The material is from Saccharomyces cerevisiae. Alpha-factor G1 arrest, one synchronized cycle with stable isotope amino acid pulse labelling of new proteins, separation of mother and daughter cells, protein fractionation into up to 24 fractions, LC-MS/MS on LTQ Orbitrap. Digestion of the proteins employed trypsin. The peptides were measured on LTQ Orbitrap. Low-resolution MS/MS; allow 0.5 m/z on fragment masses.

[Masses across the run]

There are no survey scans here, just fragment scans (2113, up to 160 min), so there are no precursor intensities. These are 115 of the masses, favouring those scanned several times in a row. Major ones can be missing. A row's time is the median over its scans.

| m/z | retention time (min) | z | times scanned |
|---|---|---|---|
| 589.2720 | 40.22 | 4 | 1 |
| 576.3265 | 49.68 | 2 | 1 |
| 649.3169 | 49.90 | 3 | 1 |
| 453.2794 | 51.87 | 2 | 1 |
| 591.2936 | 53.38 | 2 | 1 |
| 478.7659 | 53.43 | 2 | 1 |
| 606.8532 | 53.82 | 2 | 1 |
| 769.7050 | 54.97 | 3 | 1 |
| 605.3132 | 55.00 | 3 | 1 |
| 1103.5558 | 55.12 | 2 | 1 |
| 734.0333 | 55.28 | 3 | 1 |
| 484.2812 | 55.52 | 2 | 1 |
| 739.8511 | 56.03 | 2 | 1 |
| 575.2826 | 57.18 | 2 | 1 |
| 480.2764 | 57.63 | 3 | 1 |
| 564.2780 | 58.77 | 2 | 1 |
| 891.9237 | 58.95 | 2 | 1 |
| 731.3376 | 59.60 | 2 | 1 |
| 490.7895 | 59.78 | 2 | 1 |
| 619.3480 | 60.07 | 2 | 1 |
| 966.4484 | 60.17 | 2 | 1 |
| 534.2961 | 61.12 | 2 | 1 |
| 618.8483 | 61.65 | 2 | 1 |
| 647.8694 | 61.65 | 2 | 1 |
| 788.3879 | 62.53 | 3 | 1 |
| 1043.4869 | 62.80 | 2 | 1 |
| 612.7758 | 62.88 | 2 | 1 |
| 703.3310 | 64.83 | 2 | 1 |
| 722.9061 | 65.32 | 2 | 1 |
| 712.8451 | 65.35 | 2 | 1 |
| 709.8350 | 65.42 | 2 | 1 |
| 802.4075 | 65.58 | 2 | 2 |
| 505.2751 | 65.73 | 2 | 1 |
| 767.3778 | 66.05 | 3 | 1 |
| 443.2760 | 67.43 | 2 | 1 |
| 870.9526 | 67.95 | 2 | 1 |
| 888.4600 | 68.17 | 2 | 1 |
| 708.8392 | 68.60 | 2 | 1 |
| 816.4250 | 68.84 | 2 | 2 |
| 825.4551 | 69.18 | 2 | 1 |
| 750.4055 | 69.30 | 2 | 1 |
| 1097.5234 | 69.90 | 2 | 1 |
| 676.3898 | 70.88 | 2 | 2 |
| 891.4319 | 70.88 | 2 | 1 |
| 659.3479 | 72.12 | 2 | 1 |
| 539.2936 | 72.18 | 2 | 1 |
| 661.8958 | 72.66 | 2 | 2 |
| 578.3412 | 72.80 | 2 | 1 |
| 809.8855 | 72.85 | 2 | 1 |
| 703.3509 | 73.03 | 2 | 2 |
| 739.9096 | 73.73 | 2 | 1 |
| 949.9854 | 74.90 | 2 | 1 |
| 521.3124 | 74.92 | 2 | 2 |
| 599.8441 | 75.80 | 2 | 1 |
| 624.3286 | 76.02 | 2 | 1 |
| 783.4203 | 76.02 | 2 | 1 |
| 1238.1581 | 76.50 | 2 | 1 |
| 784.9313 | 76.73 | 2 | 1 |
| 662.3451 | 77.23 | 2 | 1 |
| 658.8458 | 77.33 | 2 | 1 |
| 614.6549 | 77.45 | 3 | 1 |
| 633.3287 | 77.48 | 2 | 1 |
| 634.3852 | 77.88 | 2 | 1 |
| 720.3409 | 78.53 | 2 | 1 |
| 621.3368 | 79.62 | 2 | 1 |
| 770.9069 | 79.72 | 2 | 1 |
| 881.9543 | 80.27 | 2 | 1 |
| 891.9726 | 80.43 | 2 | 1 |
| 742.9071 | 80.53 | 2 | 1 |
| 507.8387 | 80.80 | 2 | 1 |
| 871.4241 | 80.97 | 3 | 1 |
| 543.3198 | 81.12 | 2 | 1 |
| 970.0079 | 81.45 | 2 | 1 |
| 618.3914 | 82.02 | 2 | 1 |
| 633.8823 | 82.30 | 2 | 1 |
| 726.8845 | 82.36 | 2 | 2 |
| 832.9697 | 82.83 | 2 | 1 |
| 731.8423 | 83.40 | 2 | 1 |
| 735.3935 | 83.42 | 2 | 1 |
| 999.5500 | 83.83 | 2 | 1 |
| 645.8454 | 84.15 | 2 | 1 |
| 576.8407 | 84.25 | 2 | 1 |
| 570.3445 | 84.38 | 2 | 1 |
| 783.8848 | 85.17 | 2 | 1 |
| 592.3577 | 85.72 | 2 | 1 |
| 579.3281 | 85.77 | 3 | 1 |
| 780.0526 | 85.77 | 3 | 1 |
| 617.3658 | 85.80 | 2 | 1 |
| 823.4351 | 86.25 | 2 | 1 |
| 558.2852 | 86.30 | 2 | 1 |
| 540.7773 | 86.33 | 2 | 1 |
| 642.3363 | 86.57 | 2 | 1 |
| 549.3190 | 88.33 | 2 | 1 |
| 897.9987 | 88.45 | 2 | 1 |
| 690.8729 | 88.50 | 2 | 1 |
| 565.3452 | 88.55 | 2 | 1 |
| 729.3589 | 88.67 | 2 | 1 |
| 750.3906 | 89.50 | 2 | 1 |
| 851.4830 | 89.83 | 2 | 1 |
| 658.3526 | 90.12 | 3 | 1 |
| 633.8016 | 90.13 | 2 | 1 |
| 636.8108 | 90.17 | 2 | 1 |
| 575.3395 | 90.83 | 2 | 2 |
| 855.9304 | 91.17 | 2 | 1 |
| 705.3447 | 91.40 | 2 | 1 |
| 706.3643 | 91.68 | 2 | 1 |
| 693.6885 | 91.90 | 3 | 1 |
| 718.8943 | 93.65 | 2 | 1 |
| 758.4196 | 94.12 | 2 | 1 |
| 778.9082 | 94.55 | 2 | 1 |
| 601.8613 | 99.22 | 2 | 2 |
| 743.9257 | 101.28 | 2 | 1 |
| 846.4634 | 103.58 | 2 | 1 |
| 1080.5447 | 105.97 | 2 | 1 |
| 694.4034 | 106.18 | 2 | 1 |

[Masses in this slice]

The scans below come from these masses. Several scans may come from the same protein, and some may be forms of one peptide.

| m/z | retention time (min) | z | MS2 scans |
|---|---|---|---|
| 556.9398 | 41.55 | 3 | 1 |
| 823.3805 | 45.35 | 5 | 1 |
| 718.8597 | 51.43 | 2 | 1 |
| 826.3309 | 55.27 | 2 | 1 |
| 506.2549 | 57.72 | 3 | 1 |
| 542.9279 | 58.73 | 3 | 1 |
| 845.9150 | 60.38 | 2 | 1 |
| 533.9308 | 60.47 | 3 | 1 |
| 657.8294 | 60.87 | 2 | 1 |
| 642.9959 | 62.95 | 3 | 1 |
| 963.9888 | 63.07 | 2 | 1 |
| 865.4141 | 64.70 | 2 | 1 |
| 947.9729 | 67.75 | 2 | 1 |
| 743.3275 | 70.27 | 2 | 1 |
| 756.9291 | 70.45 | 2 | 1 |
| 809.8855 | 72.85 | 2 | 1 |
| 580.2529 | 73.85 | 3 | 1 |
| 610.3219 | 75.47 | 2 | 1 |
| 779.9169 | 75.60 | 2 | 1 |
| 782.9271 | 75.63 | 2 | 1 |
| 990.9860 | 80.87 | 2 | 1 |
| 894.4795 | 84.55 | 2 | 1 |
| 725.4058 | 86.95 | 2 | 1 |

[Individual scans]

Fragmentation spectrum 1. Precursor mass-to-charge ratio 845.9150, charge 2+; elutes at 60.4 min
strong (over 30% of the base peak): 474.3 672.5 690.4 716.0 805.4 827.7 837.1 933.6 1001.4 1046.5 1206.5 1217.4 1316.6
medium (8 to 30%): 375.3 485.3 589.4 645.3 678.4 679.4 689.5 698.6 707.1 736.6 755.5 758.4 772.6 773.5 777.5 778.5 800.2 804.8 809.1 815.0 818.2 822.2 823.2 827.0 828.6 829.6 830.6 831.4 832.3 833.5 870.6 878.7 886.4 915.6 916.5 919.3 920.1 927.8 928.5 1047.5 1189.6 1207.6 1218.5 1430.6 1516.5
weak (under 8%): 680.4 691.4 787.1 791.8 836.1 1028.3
Matched peaks: 375.3 -> y3; 474.3 -> y4; 485.3 -> b4; 589.4 -> y5; 645.3 -> b5; 672.5 -> y11++; 690.4 -> y6; 691.4 -> y6 M+1; 716.0 -> y12++; 758.4 -> b6; 772.6 -> y13++; 805.4 -> y7; 837.1 -> p-H2O++; 886.4 -> b7; 933.6 -> y8; 1001.4 -> b8; 1046.5 -> y9; 1047.5 -> y9 M+1; 1189.6 -> y10-NH3 or a10; 1206.5 -> y10; 1207.6 -> y10 M+1; 1217.4 -> b10; 1218.5 -> b10 M+1; 1316.6 -> b11; 1430.6 -> y12
Peptide candidates:
1. FISHC(cam)LQDTDVSIR [0.99]

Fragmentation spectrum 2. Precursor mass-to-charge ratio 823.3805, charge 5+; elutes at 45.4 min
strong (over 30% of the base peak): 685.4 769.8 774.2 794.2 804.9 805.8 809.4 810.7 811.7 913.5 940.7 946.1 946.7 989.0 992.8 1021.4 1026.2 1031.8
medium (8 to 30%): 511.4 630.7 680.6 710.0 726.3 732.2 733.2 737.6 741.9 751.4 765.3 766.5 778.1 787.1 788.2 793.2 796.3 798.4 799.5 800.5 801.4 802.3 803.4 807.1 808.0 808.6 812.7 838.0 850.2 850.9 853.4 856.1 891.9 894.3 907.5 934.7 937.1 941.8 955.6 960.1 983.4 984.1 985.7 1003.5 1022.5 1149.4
Matched peaks: 794.2 -> b22+++; 853.4 -> y8; 913.5 -> b26+++; 989.0 -> b28+++; 1021.4 -> y10; 1022.5 -> y10 M+1; 1031.8 -> b29+++; 1149.4 -> y11
Peptide candidates:
1. QAQQHHQDHAPGNAEDKTTVGESVNGVQQPASSQSDAMK [0.90]

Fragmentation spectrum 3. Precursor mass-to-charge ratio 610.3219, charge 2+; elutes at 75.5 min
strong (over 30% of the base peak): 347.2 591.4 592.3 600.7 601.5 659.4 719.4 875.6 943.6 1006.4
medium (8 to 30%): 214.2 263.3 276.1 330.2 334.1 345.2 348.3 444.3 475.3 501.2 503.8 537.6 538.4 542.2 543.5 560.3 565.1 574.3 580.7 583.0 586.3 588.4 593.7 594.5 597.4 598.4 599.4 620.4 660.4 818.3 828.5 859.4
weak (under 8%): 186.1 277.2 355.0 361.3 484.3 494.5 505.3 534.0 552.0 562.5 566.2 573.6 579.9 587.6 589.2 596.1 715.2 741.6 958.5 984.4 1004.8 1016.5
Matched peaks: 214.2 -> b2; 345.2 -> b3; 484.3 -> b5-NH3; 501.2 -> b5; 503.8 -> y10++; 505.3 -> y5; 620.4 -> y6; 715.2 -> b7; 719.4 -> y7; 818.3 -> y8; 875.6 -> y9; 1006.4 -> y10; 1016.5 -> b10
Peptide candidates:
1. NVMGVVDSTLGK [0.99]

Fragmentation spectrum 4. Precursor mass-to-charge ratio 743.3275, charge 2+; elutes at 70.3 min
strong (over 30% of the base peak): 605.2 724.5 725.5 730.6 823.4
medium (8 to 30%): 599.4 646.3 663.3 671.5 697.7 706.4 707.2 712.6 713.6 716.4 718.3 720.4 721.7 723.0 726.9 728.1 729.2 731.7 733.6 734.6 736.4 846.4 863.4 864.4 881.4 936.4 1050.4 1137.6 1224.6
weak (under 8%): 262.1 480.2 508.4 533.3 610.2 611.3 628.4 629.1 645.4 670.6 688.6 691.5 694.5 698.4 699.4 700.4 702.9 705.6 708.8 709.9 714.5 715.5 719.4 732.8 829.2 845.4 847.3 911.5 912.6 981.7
Matched peaks: 262.1 -> b2; 508.4 -> y4; 533.3 -> b5-NH3; 605.2 -> y5; 645.4 -> b6-H2O; 646.3 -> b6-NH3; 663.3 -> b6; 718.3 -> y6-H2O; 736.4 -> y6; 823.4 -> y7; 863.4 -> b8-H2O; 881.4 -> b8; 936.4 -> y8; 1050.4 -> y9; 1137.6 -> y10; 1224.6 -> y11
Peptide candidates:
1. NFSSNISMPSMDR [0.99]

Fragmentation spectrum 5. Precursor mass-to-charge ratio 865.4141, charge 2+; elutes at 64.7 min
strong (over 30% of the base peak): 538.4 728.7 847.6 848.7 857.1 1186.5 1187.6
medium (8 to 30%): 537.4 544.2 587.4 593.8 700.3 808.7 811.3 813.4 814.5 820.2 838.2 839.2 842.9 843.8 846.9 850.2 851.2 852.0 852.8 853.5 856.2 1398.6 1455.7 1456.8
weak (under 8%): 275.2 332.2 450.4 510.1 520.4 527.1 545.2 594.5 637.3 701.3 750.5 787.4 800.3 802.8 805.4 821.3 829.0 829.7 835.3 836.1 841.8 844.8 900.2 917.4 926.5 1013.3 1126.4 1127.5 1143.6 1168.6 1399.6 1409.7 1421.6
Matched peaks: 275.2 -> b2; 332.2 -> b3; 450.4 -> y4; 527.1 -> b5-NH3; 544.2 -> b5; 545.2 -> b5 M+1; 587.4 -> y5; 593.8 -> y10++; 700.3 -> y6; 701.3 -> y6 M+1; 728.7 -> y13++; 787.4 -> b7-NH3; 808.7 -> y14++; 813.4 -> y7; 814.5 -> y7 M+1; 856.2 -> p-H2O++; 900.2 -> b8-NH3; 917.4 -> b8; 926.5 -> y8; 1013.3 -> b9-NH3; 1126.4 -> b10-NH3; 1143.6 -> b10; 1168.6 -> y10-H2O; 1186.5 -> y10; 1187.6 -> y10 M+1; 1398.6 -> y12; 1399.6 -> y12 M+1; 1409.7 -> b12; 1455.7 -> y13; 1456.8 -> y13 M+1
Peptide candidates:
1. NC(cam)GPDPYIIIHESSK [0.99]

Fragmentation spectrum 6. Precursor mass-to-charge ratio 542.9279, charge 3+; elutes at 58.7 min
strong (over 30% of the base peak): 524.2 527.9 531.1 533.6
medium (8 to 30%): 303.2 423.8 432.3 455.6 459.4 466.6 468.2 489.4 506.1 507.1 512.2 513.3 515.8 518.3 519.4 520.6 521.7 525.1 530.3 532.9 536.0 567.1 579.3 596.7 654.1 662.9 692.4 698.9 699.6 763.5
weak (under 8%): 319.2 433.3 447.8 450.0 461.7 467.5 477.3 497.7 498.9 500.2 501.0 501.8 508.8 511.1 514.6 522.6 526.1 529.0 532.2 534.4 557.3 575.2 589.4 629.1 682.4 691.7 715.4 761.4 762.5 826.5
Matched peaks: 303.2 -> y2; 432.3 -> y3; 433.3 -> y3 M+1; 447.8 -> y7++; 459.4 -> b8-H2O++; 468.2 -> b8++; 477.3 -> b4-H2O; 567.1 -> y9++; 579.3 -> y4; 654.1 -> b11-H2O++; 662.9 -> b11++; 692.4 -> y5; 763.5 -> y6
Peptide candidates:
1. EDIHTHMAIFEQR [0.99]

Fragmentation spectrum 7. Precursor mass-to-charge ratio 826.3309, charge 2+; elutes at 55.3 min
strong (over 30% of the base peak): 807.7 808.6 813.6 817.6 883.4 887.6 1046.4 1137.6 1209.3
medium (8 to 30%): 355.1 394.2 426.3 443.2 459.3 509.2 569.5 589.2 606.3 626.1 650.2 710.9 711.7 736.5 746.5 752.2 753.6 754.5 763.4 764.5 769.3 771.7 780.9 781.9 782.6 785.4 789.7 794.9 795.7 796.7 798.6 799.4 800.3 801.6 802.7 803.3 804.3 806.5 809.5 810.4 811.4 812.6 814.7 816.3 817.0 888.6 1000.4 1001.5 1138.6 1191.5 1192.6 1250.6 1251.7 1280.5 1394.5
Matched peaks: 355.1 -> b3-NH3; 394.2 -> y3; 443.2 -> b4; 509.2 -> y4; 589.2 -> b5-NH3; 606.3 -> b5; 746.5 -> y12++; 752.2 -> b6-NH3; 769.3 -> b6; 817.6 -> p-H2O++; 883.4 -> y7; 1046.4 -> y8; 1191.5 -> y9-H2O; 1192.6 -> y9-H2O M+1; 1209.3 -> y9; 1280.5 -> y10; 1394.5 -> y11
Peptide candidates:
1. C(cam)PNAYYTC(cam)IDC(cam)SK [0.99]

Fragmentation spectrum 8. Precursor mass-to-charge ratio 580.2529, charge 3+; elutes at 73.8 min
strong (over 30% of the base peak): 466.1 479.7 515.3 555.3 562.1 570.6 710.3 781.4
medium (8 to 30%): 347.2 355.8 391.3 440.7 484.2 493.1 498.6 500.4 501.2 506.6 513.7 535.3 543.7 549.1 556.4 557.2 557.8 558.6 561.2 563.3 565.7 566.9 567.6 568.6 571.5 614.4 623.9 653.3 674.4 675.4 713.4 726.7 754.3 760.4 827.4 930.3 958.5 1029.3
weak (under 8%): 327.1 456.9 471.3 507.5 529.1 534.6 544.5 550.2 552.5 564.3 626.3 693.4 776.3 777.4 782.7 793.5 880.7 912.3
Matched peaks: 327.1 -> y5++; 355.8 -> y6++; 391.3 -> y7++; 456.9 -> y8++; 479.7 -> b8++; 513.7 -> y9++; 515.3 -> b4 or b9++; 543.7 -> b10++; 614.4 -> b5; 623.9 -> b11++; 653.3 -> y5; 710.3 -> y6; 713.4 -> b6; 754.3 -> b13++; 781.4 -> y7; 782.7 -> b14++; 827.4 -> b7; 958.5 -> b8
Peptide candidates:
1. DHDFVVNMAGC(cam)NFGR [0.99]

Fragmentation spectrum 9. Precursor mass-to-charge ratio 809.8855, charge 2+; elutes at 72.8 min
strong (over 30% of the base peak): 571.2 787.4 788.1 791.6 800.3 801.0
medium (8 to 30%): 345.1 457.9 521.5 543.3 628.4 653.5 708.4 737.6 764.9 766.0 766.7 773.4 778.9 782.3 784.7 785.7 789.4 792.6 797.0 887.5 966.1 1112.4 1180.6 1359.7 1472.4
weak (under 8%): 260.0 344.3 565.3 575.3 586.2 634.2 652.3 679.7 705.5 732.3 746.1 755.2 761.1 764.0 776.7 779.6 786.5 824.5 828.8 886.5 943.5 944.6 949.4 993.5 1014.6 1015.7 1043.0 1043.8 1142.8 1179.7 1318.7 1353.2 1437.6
Matched peaks: 260.0 -> b2; 586.2 -> b5-H2O; 653.5 -> y5; 732.3 -> b6; 801.0 -> p-H2O++; 887.5 -> y7; 949.4 -> b8-NH3; 1359.7 -> y11
Peptide candidates:
1. C(cam)VTDQQAYSNWLK(+6) [0.60]

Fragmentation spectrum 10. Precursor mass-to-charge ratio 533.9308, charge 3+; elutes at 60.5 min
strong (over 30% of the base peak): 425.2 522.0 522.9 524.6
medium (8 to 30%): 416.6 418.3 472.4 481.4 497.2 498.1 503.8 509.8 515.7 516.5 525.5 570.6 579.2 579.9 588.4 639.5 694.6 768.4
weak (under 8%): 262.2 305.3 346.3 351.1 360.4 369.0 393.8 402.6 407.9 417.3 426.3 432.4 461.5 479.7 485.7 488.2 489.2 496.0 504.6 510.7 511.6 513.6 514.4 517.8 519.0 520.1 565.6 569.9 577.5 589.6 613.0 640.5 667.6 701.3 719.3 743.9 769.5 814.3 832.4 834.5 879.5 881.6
Matched peaks: 262.2 -> y2; 416.6 -> b7++ or y10+++; 425.2 -> y3; 426.3 -> y3 M+1; 472.4 -> b8-H2O++; 481.4 -> b8++; 579.2 -> b10-H2O++; 588.4 -> b10++; 639.5 -> y5; 640.5 -> y5 M+1; 719.3 -> b6; 768.4 -> y6; 769.5 -> y6 M+1; 832.4 -> b7; 881.6 -> y7
Peptide candidates:
1. EHSHDIIETIYSR [0.99]

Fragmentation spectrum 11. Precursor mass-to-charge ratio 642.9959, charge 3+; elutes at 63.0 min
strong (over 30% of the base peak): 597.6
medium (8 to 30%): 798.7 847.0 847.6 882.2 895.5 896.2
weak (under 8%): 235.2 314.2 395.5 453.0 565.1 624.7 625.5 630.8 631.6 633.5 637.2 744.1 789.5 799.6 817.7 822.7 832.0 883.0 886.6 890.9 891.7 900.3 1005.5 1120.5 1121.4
Matched peaks: 235.2 -> b2; 314.2 -> b3-H2O; 395.5 -> y6++; 453.0 -> y7++; 597.6 -> y15+++; 637.2 -> p-H2O+++; 744.1 -> b13-H2O++; 798.7 -> y13++; 847.0 -> y14++; 882.2 -> b15-H2O++; 890.9 -> b15++; 895.5 -> y15++
Peptide candidates:
1. HPPSFISQEDRPIFEK [0.99]

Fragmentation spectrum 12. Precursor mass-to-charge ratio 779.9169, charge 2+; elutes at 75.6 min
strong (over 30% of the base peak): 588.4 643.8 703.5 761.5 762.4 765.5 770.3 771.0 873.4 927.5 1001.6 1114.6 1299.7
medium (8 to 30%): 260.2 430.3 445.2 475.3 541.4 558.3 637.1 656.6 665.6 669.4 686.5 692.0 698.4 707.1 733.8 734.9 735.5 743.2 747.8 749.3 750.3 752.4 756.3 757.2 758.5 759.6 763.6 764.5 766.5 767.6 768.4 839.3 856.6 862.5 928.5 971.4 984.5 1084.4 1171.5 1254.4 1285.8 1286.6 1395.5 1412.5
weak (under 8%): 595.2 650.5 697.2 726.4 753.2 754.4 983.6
Matched peaks: 260.2 -> y2 or b2; 445.2 -> b4; 475.3 -> y4; 541.4 -> b5-NH3; 558.3 -> b5; 588.4 -> y5; 650.5 -> y12++; 669.4 -> b6-NH3; 686.5 -> b6; 703.5 -> y6; 756.3 -> y7-H2O; 771.0 -> p-H2O++; 839.3 -> b8-NH3; 856.6 -> b8 or y8-NH3; 873.4 -> y8; 971.4 -> b9; 983.6 -> y9-H2O; 984.5 -> y9-NH3; 1001.6 -> y9; 1084.4 -> b10; 1114.6 -> y10; 1171.5 -> b11; 1299.7 -> y12; 1412.5 -> b13
Peptide candidates:
1. C(cam)VGQIQVADLSQIK [0.99]

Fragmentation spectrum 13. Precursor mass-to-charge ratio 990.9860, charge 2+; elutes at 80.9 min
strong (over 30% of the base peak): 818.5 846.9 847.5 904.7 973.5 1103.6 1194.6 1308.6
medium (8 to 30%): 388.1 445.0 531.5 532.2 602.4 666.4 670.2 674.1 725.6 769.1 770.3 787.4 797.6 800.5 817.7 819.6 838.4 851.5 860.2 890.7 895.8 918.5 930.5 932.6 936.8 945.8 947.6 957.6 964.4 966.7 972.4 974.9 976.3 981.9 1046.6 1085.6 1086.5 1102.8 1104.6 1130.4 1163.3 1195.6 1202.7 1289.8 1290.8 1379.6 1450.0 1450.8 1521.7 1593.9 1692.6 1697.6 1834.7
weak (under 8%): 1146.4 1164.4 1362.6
Matched peaks: 388.1 -> y3; 531.5 -> b5; 602.4 -> b6; 666.4 -> y5; 787.4 -> b8; 851.5 -> y7; 981.9 -> p-H2O++; 1130.4 -> b11; 1194.6 -> y10; 1195.6 -> y10 M+1; 1308.6 -> y11; 1362.6 -> y12-NH3; 1379.6 -> y12; 1450.8 -> y13; 1521.7 -> y14; 1593.9 -> b15
Peptide candidates:
1. C(cam)SVIAAANPVFGQYDVNR [0.99]

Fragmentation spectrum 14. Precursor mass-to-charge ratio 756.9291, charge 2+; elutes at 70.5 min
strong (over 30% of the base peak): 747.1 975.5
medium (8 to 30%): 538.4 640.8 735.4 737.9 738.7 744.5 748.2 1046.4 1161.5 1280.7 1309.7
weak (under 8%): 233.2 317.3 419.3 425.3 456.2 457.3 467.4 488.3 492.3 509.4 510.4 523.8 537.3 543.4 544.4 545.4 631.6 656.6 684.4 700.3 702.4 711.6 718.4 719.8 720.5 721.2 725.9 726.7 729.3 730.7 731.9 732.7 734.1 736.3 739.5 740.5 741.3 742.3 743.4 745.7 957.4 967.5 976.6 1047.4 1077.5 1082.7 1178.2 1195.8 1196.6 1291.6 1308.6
Matched peaks: none made
Peptide candidates: not identified

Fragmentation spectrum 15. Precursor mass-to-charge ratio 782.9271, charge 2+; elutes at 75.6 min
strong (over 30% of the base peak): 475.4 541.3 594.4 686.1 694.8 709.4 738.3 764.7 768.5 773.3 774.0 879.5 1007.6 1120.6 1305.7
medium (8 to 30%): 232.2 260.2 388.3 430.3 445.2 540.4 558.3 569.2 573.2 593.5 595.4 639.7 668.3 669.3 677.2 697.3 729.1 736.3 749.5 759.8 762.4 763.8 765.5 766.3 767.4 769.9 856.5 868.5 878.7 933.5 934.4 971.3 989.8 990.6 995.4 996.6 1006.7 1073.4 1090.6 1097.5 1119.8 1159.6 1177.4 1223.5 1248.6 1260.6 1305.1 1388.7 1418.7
Against scan 12, this peptide measures about 6.02 Da heavier. Shared peaks include that scan's b4, b5 and b9. Shifted by that mass: scan 12's y5 to 594.4, y6 to 709.4, y8 to 879.5, y9 to 1007.6, y10 to 1120.6.
Matched peaks: 232.2 -> a2; 260.2 -> b2; 445.2 -> b4; 541.3 -> b5-NH3; 558.3 -> b5; 594.4 -> y5; 595.4 -> y5 M+1; 668.3 -> b6-H2O; 669.3 -> b6-NH3; 709.4 -> y6; 762.4 -> y7-H2O; 767.4 -> b7-H2O; 774.0 -> p-H2O++; 856.5 -> b8; 879.5 -> y8; 971.3 -> b9; 1007.6 -> y9; 1120.6 -> y10; 1248.6 -> y11; 1305.7 -> y12
Peptide candidates:
1. C(cam)VGQIQVADLSQIK(+6) [0.99]

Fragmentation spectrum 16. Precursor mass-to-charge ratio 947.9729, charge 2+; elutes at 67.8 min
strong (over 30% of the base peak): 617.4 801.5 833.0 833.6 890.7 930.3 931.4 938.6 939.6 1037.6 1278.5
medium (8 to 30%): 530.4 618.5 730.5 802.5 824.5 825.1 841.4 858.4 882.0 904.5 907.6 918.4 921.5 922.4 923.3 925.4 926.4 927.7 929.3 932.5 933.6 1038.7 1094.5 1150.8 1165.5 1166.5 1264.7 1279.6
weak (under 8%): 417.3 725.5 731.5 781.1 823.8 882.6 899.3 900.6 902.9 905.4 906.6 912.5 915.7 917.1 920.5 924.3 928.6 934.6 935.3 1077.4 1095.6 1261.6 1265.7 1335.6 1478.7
Matched peaks: 417.3 -> y3; 530.4 -> y4; 617.4 -> y5; 618.5 -> y5 M+1; 725.5 -> y13++; 730.5 -> y6; 731.5 -> y6 M+1; 801.5 -> y7; 802.5 -> y7 M+1; 833.0 -> y15++; 841.4 -> b8-NH3; 858.4 -> b8; 890.7 -> y16++; 920.5 -> y8-H2O; 921.5 -> y8-NH3; 922.4 -> y8-NH3 M+1; 938.6 -> y8; 939.6 -> y8 M+1; 1037.6 -> y9; 1038.7 -> y9 M+1; 1077.4 -> b10-NH3; 1094.5 -> b10; 1095.6 -> b10 M+1; 1150.8 -> y10; 1165.5 -> b11; 1166.5 -> b11 M+1; 1261.6 -> b12-NH3; 1264.7 -> y11; 1265.7 -> y11 M+1; 1278.5 -> b12; 1279.6 -> b12 M+1; 1335.6 -> y12; 1478.7 -> b14
Peptide candidates:
1. DDSQNANLVHAISLQNR [0.99]

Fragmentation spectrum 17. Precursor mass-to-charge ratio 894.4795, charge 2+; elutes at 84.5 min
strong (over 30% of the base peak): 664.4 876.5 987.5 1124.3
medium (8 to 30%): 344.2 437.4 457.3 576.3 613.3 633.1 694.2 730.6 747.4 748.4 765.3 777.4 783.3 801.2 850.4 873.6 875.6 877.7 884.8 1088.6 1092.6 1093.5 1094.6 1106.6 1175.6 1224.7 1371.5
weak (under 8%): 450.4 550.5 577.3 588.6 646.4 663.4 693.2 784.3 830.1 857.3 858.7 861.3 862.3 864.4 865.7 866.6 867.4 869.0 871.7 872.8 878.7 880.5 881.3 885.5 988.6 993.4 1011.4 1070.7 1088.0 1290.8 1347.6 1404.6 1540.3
Matched peaks: 613.3 -> b6; 646.4 -> y6-H2O; 664.4 -> y6; 777.4 -> y7; 783.3 -> b8-H2O; 784.3 -> b8-H2O M+1; 801.2 -> b8; 885.5 -> p-H2O++; 987.5 -> y9; 988.6 -> y9 M+1; 993.4 -> b10-H2O; 1011.4 -> b10; 1070.7 -> y10-H2O; 1088.6 -> y10; 1106.6 -> b11-H2O; 1124.3 -> b11; 1175.6 -> y11; 1290.8 -> y12; 1347.6 -> y13
Peptide candidates:
1. YGYGGDSTPIIPTLVTK(+6) [0.99]

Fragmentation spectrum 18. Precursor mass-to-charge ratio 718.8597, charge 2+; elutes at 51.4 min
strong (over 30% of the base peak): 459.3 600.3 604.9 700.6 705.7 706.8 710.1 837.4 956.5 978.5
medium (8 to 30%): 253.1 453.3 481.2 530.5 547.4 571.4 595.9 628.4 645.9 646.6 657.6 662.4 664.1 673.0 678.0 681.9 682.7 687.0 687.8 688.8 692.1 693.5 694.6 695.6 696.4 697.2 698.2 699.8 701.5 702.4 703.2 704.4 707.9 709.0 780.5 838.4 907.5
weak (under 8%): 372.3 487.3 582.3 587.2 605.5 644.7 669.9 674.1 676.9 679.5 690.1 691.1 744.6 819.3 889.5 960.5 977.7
Matched peaks: 453.3 -> a4; 481.2 -> b4; 547.4 -> y10++; 604.9 -> y11++; 662.4 -> y12++; 710.1 -> p-H2O++; 956.5 -> y9
Peptide candidates:
1. IDDHLGSYAPNTK(+6) [0.40]

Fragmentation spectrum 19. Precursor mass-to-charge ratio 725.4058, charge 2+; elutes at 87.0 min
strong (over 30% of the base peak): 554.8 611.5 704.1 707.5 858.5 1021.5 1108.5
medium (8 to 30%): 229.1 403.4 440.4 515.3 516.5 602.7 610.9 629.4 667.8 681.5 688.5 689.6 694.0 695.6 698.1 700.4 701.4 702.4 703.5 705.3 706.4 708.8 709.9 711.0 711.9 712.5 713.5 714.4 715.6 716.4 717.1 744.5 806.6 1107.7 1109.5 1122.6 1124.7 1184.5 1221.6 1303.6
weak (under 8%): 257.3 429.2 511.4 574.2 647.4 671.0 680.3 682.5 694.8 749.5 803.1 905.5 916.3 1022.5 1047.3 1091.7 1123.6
Matched peaks: none made
Peptide candidates: unidentified

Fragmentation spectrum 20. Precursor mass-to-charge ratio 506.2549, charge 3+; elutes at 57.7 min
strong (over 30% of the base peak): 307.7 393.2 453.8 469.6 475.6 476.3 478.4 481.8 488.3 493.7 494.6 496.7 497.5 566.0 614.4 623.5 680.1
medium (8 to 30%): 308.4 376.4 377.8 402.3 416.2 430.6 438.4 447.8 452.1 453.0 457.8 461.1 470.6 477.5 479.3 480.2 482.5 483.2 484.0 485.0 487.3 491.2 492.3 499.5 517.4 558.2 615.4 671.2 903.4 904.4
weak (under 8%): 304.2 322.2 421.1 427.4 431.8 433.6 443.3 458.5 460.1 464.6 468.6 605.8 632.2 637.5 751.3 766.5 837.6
Matched peaks: 307.7 -> y5++; 376.4 -> y6++; 377.8 -> y9+++; 402.3 -> y3; 443.3 -> b8-H2O++; 452.1 -> b8++; 453.8 -> y11+++; 477.5 -> y12+++; 497.5 -> y8++; 517.4 -> y4; 558.2 -> b10++; 566.0 -> y9++; 605.8 -> b11-H2O++; 614.4 -> y5; 615.4 -> y5 M+1; 623.5 -> y10++; 637.5 -> b6; 680.1 -> y11++; 751.3 -> y6; 766.5 -> b7; 903.4 -> b8; 904.4 -> b8 M+1
Peptide candidates:
1. SALDHLEHPDLNR [0.99]

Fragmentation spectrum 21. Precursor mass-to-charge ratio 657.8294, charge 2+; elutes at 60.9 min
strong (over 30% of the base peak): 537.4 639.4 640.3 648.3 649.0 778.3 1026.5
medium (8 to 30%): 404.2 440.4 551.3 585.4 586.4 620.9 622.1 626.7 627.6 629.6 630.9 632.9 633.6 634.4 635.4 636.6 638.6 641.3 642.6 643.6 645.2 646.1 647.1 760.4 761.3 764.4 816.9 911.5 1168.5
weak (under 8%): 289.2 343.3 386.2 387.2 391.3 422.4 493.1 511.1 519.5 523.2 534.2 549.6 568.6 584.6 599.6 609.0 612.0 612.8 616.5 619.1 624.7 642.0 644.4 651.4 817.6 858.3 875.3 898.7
Matched peaks: 289.2 -> b2; 343.3 -> y3; 386.2 -> b3-H2O; 387.2 -> b3-NH3; 404.2 -> b3; 440.4 -> y4; 523.2 -> a4; 534.2 -> b4-NH3; 537.4 -> y5; 551.3 -> b4; 649.0 -> p-H2O++; 651.4 -> y6; 764.4 -> y7; 778.3 -> b6; 858.3 -> b7-NH3; 875.3 -> b7; 911.5 -> y8; 1026.5 -> y9; 1168.5 -> b10
Peptide candidates:
1. C(cam)QDFINPPPVK [0.99]

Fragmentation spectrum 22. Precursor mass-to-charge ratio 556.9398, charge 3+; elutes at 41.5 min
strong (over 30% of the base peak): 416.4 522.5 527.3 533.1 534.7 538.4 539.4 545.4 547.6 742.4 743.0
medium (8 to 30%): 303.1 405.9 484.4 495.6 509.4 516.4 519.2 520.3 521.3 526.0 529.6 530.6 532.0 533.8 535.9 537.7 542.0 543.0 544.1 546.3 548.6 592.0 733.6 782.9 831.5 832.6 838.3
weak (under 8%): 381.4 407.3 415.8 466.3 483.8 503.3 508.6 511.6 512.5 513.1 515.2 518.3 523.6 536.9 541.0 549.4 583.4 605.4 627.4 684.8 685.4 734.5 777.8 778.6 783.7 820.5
Matched peaks: 303.1 -> y5++; 381.4 -> y3; 416.4 -> y7++; 495.6 -> y13+++; 518.3 -> y4; 519.2 -> y14+++; 533.1 -> b10++; 592.0 -> y10++; 605.4 -> y5; 627.4 -> y11++; 742.4 -> y13++; 831.5 -> y7; 832.6 -> y7 M+1; 838.3 -> b8
Peptide candidates:
1. NADDAHTIPESHLSR(+6) [0.99]

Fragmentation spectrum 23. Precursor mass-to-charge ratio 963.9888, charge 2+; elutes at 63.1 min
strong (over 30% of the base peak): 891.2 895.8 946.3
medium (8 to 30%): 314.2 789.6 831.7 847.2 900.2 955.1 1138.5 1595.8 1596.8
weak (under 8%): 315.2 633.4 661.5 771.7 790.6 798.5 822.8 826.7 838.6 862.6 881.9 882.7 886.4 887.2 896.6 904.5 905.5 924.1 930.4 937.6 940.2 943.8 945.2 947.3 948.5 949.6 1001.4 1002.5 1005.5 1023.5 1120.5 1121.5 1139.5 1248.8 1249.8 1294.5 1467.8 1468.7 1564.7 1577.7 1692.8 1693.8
The same neutral mass as scan 11, at another charge and at about the same time. Recurring here: scan 11's b15++, y14++ and y15++.
Matched peaks: 314.2 -> b3-H2O; 633.4 -> y5; 789.6 -> y13-H2O++ or y6; 847.2 -> y14++; 891.2 -> b15++; 895.8 -> y15++; 904.5 -> y7; 905.5 -> y7 M+1; 955.1 -> p-H2O++; 1023.5 -> b9; 1120.5 -> b10-H2O; 1138.5 -> b10; 1139.5 -> b10 M+1; 1248.8 -> y10; 1249.8 -> y10 M+1; 1577.7 -> y13-H2O; 1595.8 -> y13; 1596.8 -> y13 M+1; 1692.8 -> y14; 1693.8 -> y14 M+1
Peptide candidates:
1. HPPSFISQEDRPIFEK [0.99]

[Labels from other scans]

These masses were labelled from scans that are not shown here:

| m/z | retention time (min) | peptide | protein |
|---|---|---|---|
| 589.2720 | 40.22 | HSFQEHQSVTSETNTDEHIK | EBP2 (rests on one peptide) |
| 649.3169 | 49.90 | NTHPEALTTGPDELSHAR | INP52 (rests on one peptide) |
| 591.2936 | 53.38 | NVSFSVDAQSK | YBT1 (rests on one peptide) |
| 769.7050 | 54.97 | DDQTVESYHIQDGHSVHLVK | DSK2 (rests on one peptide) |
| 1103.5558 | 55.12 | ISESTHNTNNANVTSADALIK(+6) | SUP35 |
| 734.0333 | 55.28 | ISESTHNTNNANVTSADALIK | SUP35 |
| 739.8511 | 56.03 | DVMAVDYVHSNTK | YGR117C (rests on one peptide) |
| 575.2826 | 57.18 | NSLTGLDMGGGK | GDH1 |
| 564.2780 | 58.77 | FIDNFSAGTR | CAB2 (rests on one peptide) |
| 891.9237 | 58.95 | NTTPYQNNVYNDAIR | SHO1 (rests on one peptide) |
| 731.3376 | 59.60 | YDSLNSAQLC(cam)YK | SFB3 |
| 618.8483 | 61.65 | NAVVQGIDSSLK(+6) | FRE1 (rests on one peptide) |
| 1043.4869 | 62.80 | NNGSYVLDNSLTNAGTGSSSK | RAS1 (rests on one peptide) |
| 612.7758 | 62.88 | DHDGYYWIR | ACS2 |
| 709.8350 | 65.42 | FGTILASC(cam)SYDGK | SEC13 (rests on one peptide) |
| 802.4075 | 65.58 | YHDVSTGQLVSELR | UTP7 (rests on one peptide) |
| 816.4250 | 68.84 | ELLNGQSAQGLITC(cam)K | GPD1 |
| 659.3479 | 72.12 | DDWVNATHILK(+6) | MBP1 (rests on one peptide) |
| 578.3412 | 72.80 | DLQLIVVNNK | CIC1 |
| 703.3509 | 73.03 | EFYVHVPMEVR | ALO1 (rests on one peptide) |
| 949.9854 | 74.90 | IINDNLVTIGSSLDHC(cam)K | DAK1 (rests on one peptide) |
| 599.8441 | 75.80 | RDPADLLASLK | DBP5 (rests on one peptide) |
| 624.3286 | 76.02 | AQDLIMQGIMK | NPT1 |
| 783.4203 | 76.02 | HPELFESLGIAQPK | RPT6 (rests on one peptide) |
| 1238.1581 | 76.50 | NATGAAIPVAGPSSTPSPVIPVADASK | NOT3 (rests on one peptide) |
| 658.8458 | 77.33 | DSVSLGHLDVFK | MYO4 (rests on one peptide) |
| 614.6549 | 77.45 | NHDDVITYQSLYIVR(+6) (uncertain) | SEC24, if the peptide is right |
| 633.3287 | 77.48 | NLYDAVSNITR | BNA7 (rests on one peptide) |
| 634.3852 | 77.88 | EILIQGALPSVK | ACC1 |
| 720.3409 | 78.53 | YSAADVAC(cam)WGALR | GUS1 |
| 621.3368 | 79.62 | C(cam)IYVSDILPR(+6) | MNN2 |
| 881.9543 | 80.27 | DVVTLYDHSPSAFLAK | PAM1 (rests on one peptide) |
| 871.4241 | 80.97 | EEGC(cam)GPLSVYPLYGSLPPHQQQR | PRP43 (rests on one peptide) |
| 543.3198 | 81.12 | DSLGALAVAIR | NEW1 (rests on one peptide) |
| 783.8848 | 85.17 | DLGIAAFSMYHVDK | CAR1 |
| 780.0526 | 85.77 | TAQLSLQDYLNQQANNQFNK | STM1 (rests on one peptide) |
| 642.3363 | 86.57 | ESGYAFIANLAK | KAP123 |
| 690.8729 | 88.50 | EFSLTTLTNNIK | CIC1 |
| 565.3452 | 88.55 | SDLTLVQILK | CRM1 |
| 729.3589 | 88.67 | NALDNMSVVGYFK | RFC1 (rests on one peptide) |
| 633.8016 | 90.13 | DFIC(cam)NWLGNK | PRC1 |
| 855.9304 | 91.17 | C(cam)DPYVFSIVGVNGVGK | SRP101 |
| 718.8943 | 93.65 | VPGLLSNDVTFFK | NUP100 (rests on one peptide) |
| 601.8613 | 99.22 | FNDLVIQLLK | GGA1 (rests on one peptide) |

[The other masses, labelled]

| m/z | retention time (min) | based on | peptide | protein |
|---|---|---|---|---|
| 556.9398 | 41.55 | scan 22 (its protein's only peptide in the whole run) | NADDAHTIPESHLSR(+6) | FPS1 (rests on one peptide) |
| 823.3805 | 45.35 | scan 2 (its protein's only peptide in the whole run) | QAQQHHQDHAPGNAEDKTTVGESVNGVQQPASSQSDAMK | DST1 (rests on one peptide) |
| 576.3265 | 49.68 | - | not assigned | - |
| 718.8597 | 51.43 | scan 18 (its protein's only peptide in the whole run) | IDDHLGSYAPNTK(+6) (only a guess) | RDI1, if the peptide is right (rests on one peptide) |
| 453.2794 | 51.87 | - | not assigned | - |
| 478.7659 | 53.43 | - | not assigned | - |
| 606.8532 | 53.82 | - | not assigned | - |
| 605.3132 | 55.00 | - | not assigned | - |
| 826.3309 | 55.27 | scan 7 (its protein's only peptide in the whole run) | C(cam)PNAYYTC(cam)IDC(cam)SK | YCR087C-A (rests on one peptide) |
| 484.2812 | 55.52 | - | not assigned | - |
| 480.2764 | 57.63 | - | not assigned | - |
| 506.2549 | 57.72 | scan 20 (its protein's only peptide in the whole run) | SALDHLEHPDLNR | TAF2 (rests on one peptide) |
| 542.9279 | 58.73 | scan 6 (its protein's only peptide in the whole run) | EDIHTHMAIFEQR | RRP7 (rests on one peptide) |
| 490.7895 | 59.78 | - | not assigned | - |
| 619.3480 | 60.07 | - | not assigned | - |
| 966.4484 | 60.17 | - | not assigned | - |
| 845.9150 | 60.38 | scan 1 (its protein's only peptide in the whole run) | FISHC(cam)LQDTDVSIR | APL4 (rests on one peptide) |
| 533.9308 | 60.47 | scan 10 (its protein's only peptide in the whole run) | EHSHDIIETIYSR | LAA1 (rests on one peptide) |
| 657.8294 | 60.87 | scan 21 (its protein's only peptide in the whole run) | C(cam)QDFINPPPVK | SWA2 (rests on one peptide) |
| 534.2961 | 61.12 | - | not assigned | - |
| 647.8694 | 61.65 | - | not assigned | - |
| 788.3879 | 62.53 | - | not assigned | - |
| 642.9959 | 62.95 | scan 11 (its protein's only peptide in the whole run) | HPPSFISQEDRPIFEK | YOL057W (rests on one peptide) |
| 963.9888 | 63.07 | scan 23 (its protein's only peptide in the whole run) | HPPSFISQEDRPIFEK | YOL057W (rests on one peptide) |
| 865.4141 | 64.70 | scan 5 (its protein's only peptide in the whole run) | NC(cam)GPDPYIIIHESSK | MCM5 (rests on one peptide) |
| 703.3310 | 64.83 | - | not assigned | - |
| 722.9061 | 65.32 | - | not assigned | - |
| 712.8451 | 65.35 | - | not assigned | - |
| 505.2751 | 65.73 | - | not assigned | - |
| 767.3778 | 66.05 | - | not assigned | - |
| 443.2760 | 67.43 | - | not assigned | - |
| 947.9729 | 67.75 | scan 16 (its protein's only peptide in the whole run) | DDSQNANLVHAISLQNR | NVJ2 (rests on one peptide) |
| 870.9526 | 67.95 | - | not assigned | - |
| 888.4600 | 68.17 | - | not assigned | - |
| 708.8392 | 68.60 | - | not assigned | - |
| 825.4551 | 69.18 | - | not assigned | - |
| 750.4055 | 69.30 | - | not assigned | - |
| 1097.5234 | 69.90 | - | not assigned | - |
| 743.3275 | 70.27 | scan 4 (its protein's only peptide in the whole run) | NFSSNISMPSMDR | INO80 (rests on one peptide) |
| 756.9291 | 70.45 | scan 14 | not assigned | - |
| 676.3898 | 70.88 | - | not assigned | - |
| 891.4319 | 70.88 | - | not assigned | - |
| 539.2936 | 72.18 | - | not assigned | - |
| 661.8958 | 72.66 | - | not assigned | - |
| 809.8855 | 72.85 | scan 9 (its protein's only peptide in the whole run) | C(cam)VTDQQAYSNWLK(+6) (uncertain) | YKL023W, if the peptide is right (rests on one peptide) |
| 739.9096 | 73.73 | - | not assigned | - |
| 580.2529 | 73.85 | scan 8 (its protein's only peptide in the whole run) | DHDFVVNMAGC(cam)NFGR | MNN10 (rests on one peptide) |
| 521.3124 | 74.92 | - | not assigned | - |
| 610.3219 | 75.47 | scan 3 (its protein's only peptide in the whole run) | NVMGVVDSTLGK | OPI1 (rests on one peptide) |
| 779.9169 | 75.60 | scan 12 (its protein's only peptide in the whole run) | C(cam)VGQIQVADLSQIK | HSV2 (rests on one peptide) |
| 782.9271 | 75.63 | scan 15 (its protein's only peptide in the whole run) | C(cam)VGQIQVADLSQIK(+6) | HSV2 (rests on one peptide) |
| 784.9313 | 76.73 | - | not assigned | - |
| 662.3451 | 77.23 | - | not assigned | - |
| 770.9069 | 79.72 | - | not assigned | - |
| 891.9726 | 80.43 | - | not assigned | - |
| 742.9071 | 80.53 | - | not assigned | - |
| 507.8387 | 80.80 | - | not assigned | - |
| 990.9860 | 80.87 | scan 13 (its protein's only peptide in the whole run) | C(cam)SVIAAANPVFGQYDVNR | MCM3 (rests on one peptide) |
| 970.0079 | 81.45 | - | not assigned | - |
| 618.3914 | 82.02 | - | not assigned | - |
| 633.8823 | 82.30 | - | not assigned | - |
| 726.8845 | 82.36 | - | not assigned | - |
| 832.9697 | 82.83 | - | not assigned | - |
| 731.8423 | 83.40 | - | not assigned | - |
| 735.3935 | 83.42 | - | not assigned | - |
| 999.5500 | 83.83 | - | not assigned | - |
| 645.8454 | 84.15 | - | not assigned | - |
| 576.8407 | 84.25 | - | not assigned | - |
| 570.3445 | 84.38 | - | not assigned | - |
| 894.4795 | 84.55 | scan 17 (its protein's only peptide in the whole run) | YGYGGDSTPIIPTLVTK(+6) | YMR124W (rests on one peptide) |
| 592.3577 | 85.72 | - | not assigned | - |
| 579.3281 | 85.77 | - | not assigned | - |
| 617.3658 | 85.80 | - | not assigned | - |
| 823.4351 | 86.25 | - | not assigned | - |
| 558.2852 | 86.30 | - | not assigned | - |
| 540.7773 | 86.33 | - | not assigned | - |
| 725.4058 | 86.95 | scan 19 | not assigned | - |
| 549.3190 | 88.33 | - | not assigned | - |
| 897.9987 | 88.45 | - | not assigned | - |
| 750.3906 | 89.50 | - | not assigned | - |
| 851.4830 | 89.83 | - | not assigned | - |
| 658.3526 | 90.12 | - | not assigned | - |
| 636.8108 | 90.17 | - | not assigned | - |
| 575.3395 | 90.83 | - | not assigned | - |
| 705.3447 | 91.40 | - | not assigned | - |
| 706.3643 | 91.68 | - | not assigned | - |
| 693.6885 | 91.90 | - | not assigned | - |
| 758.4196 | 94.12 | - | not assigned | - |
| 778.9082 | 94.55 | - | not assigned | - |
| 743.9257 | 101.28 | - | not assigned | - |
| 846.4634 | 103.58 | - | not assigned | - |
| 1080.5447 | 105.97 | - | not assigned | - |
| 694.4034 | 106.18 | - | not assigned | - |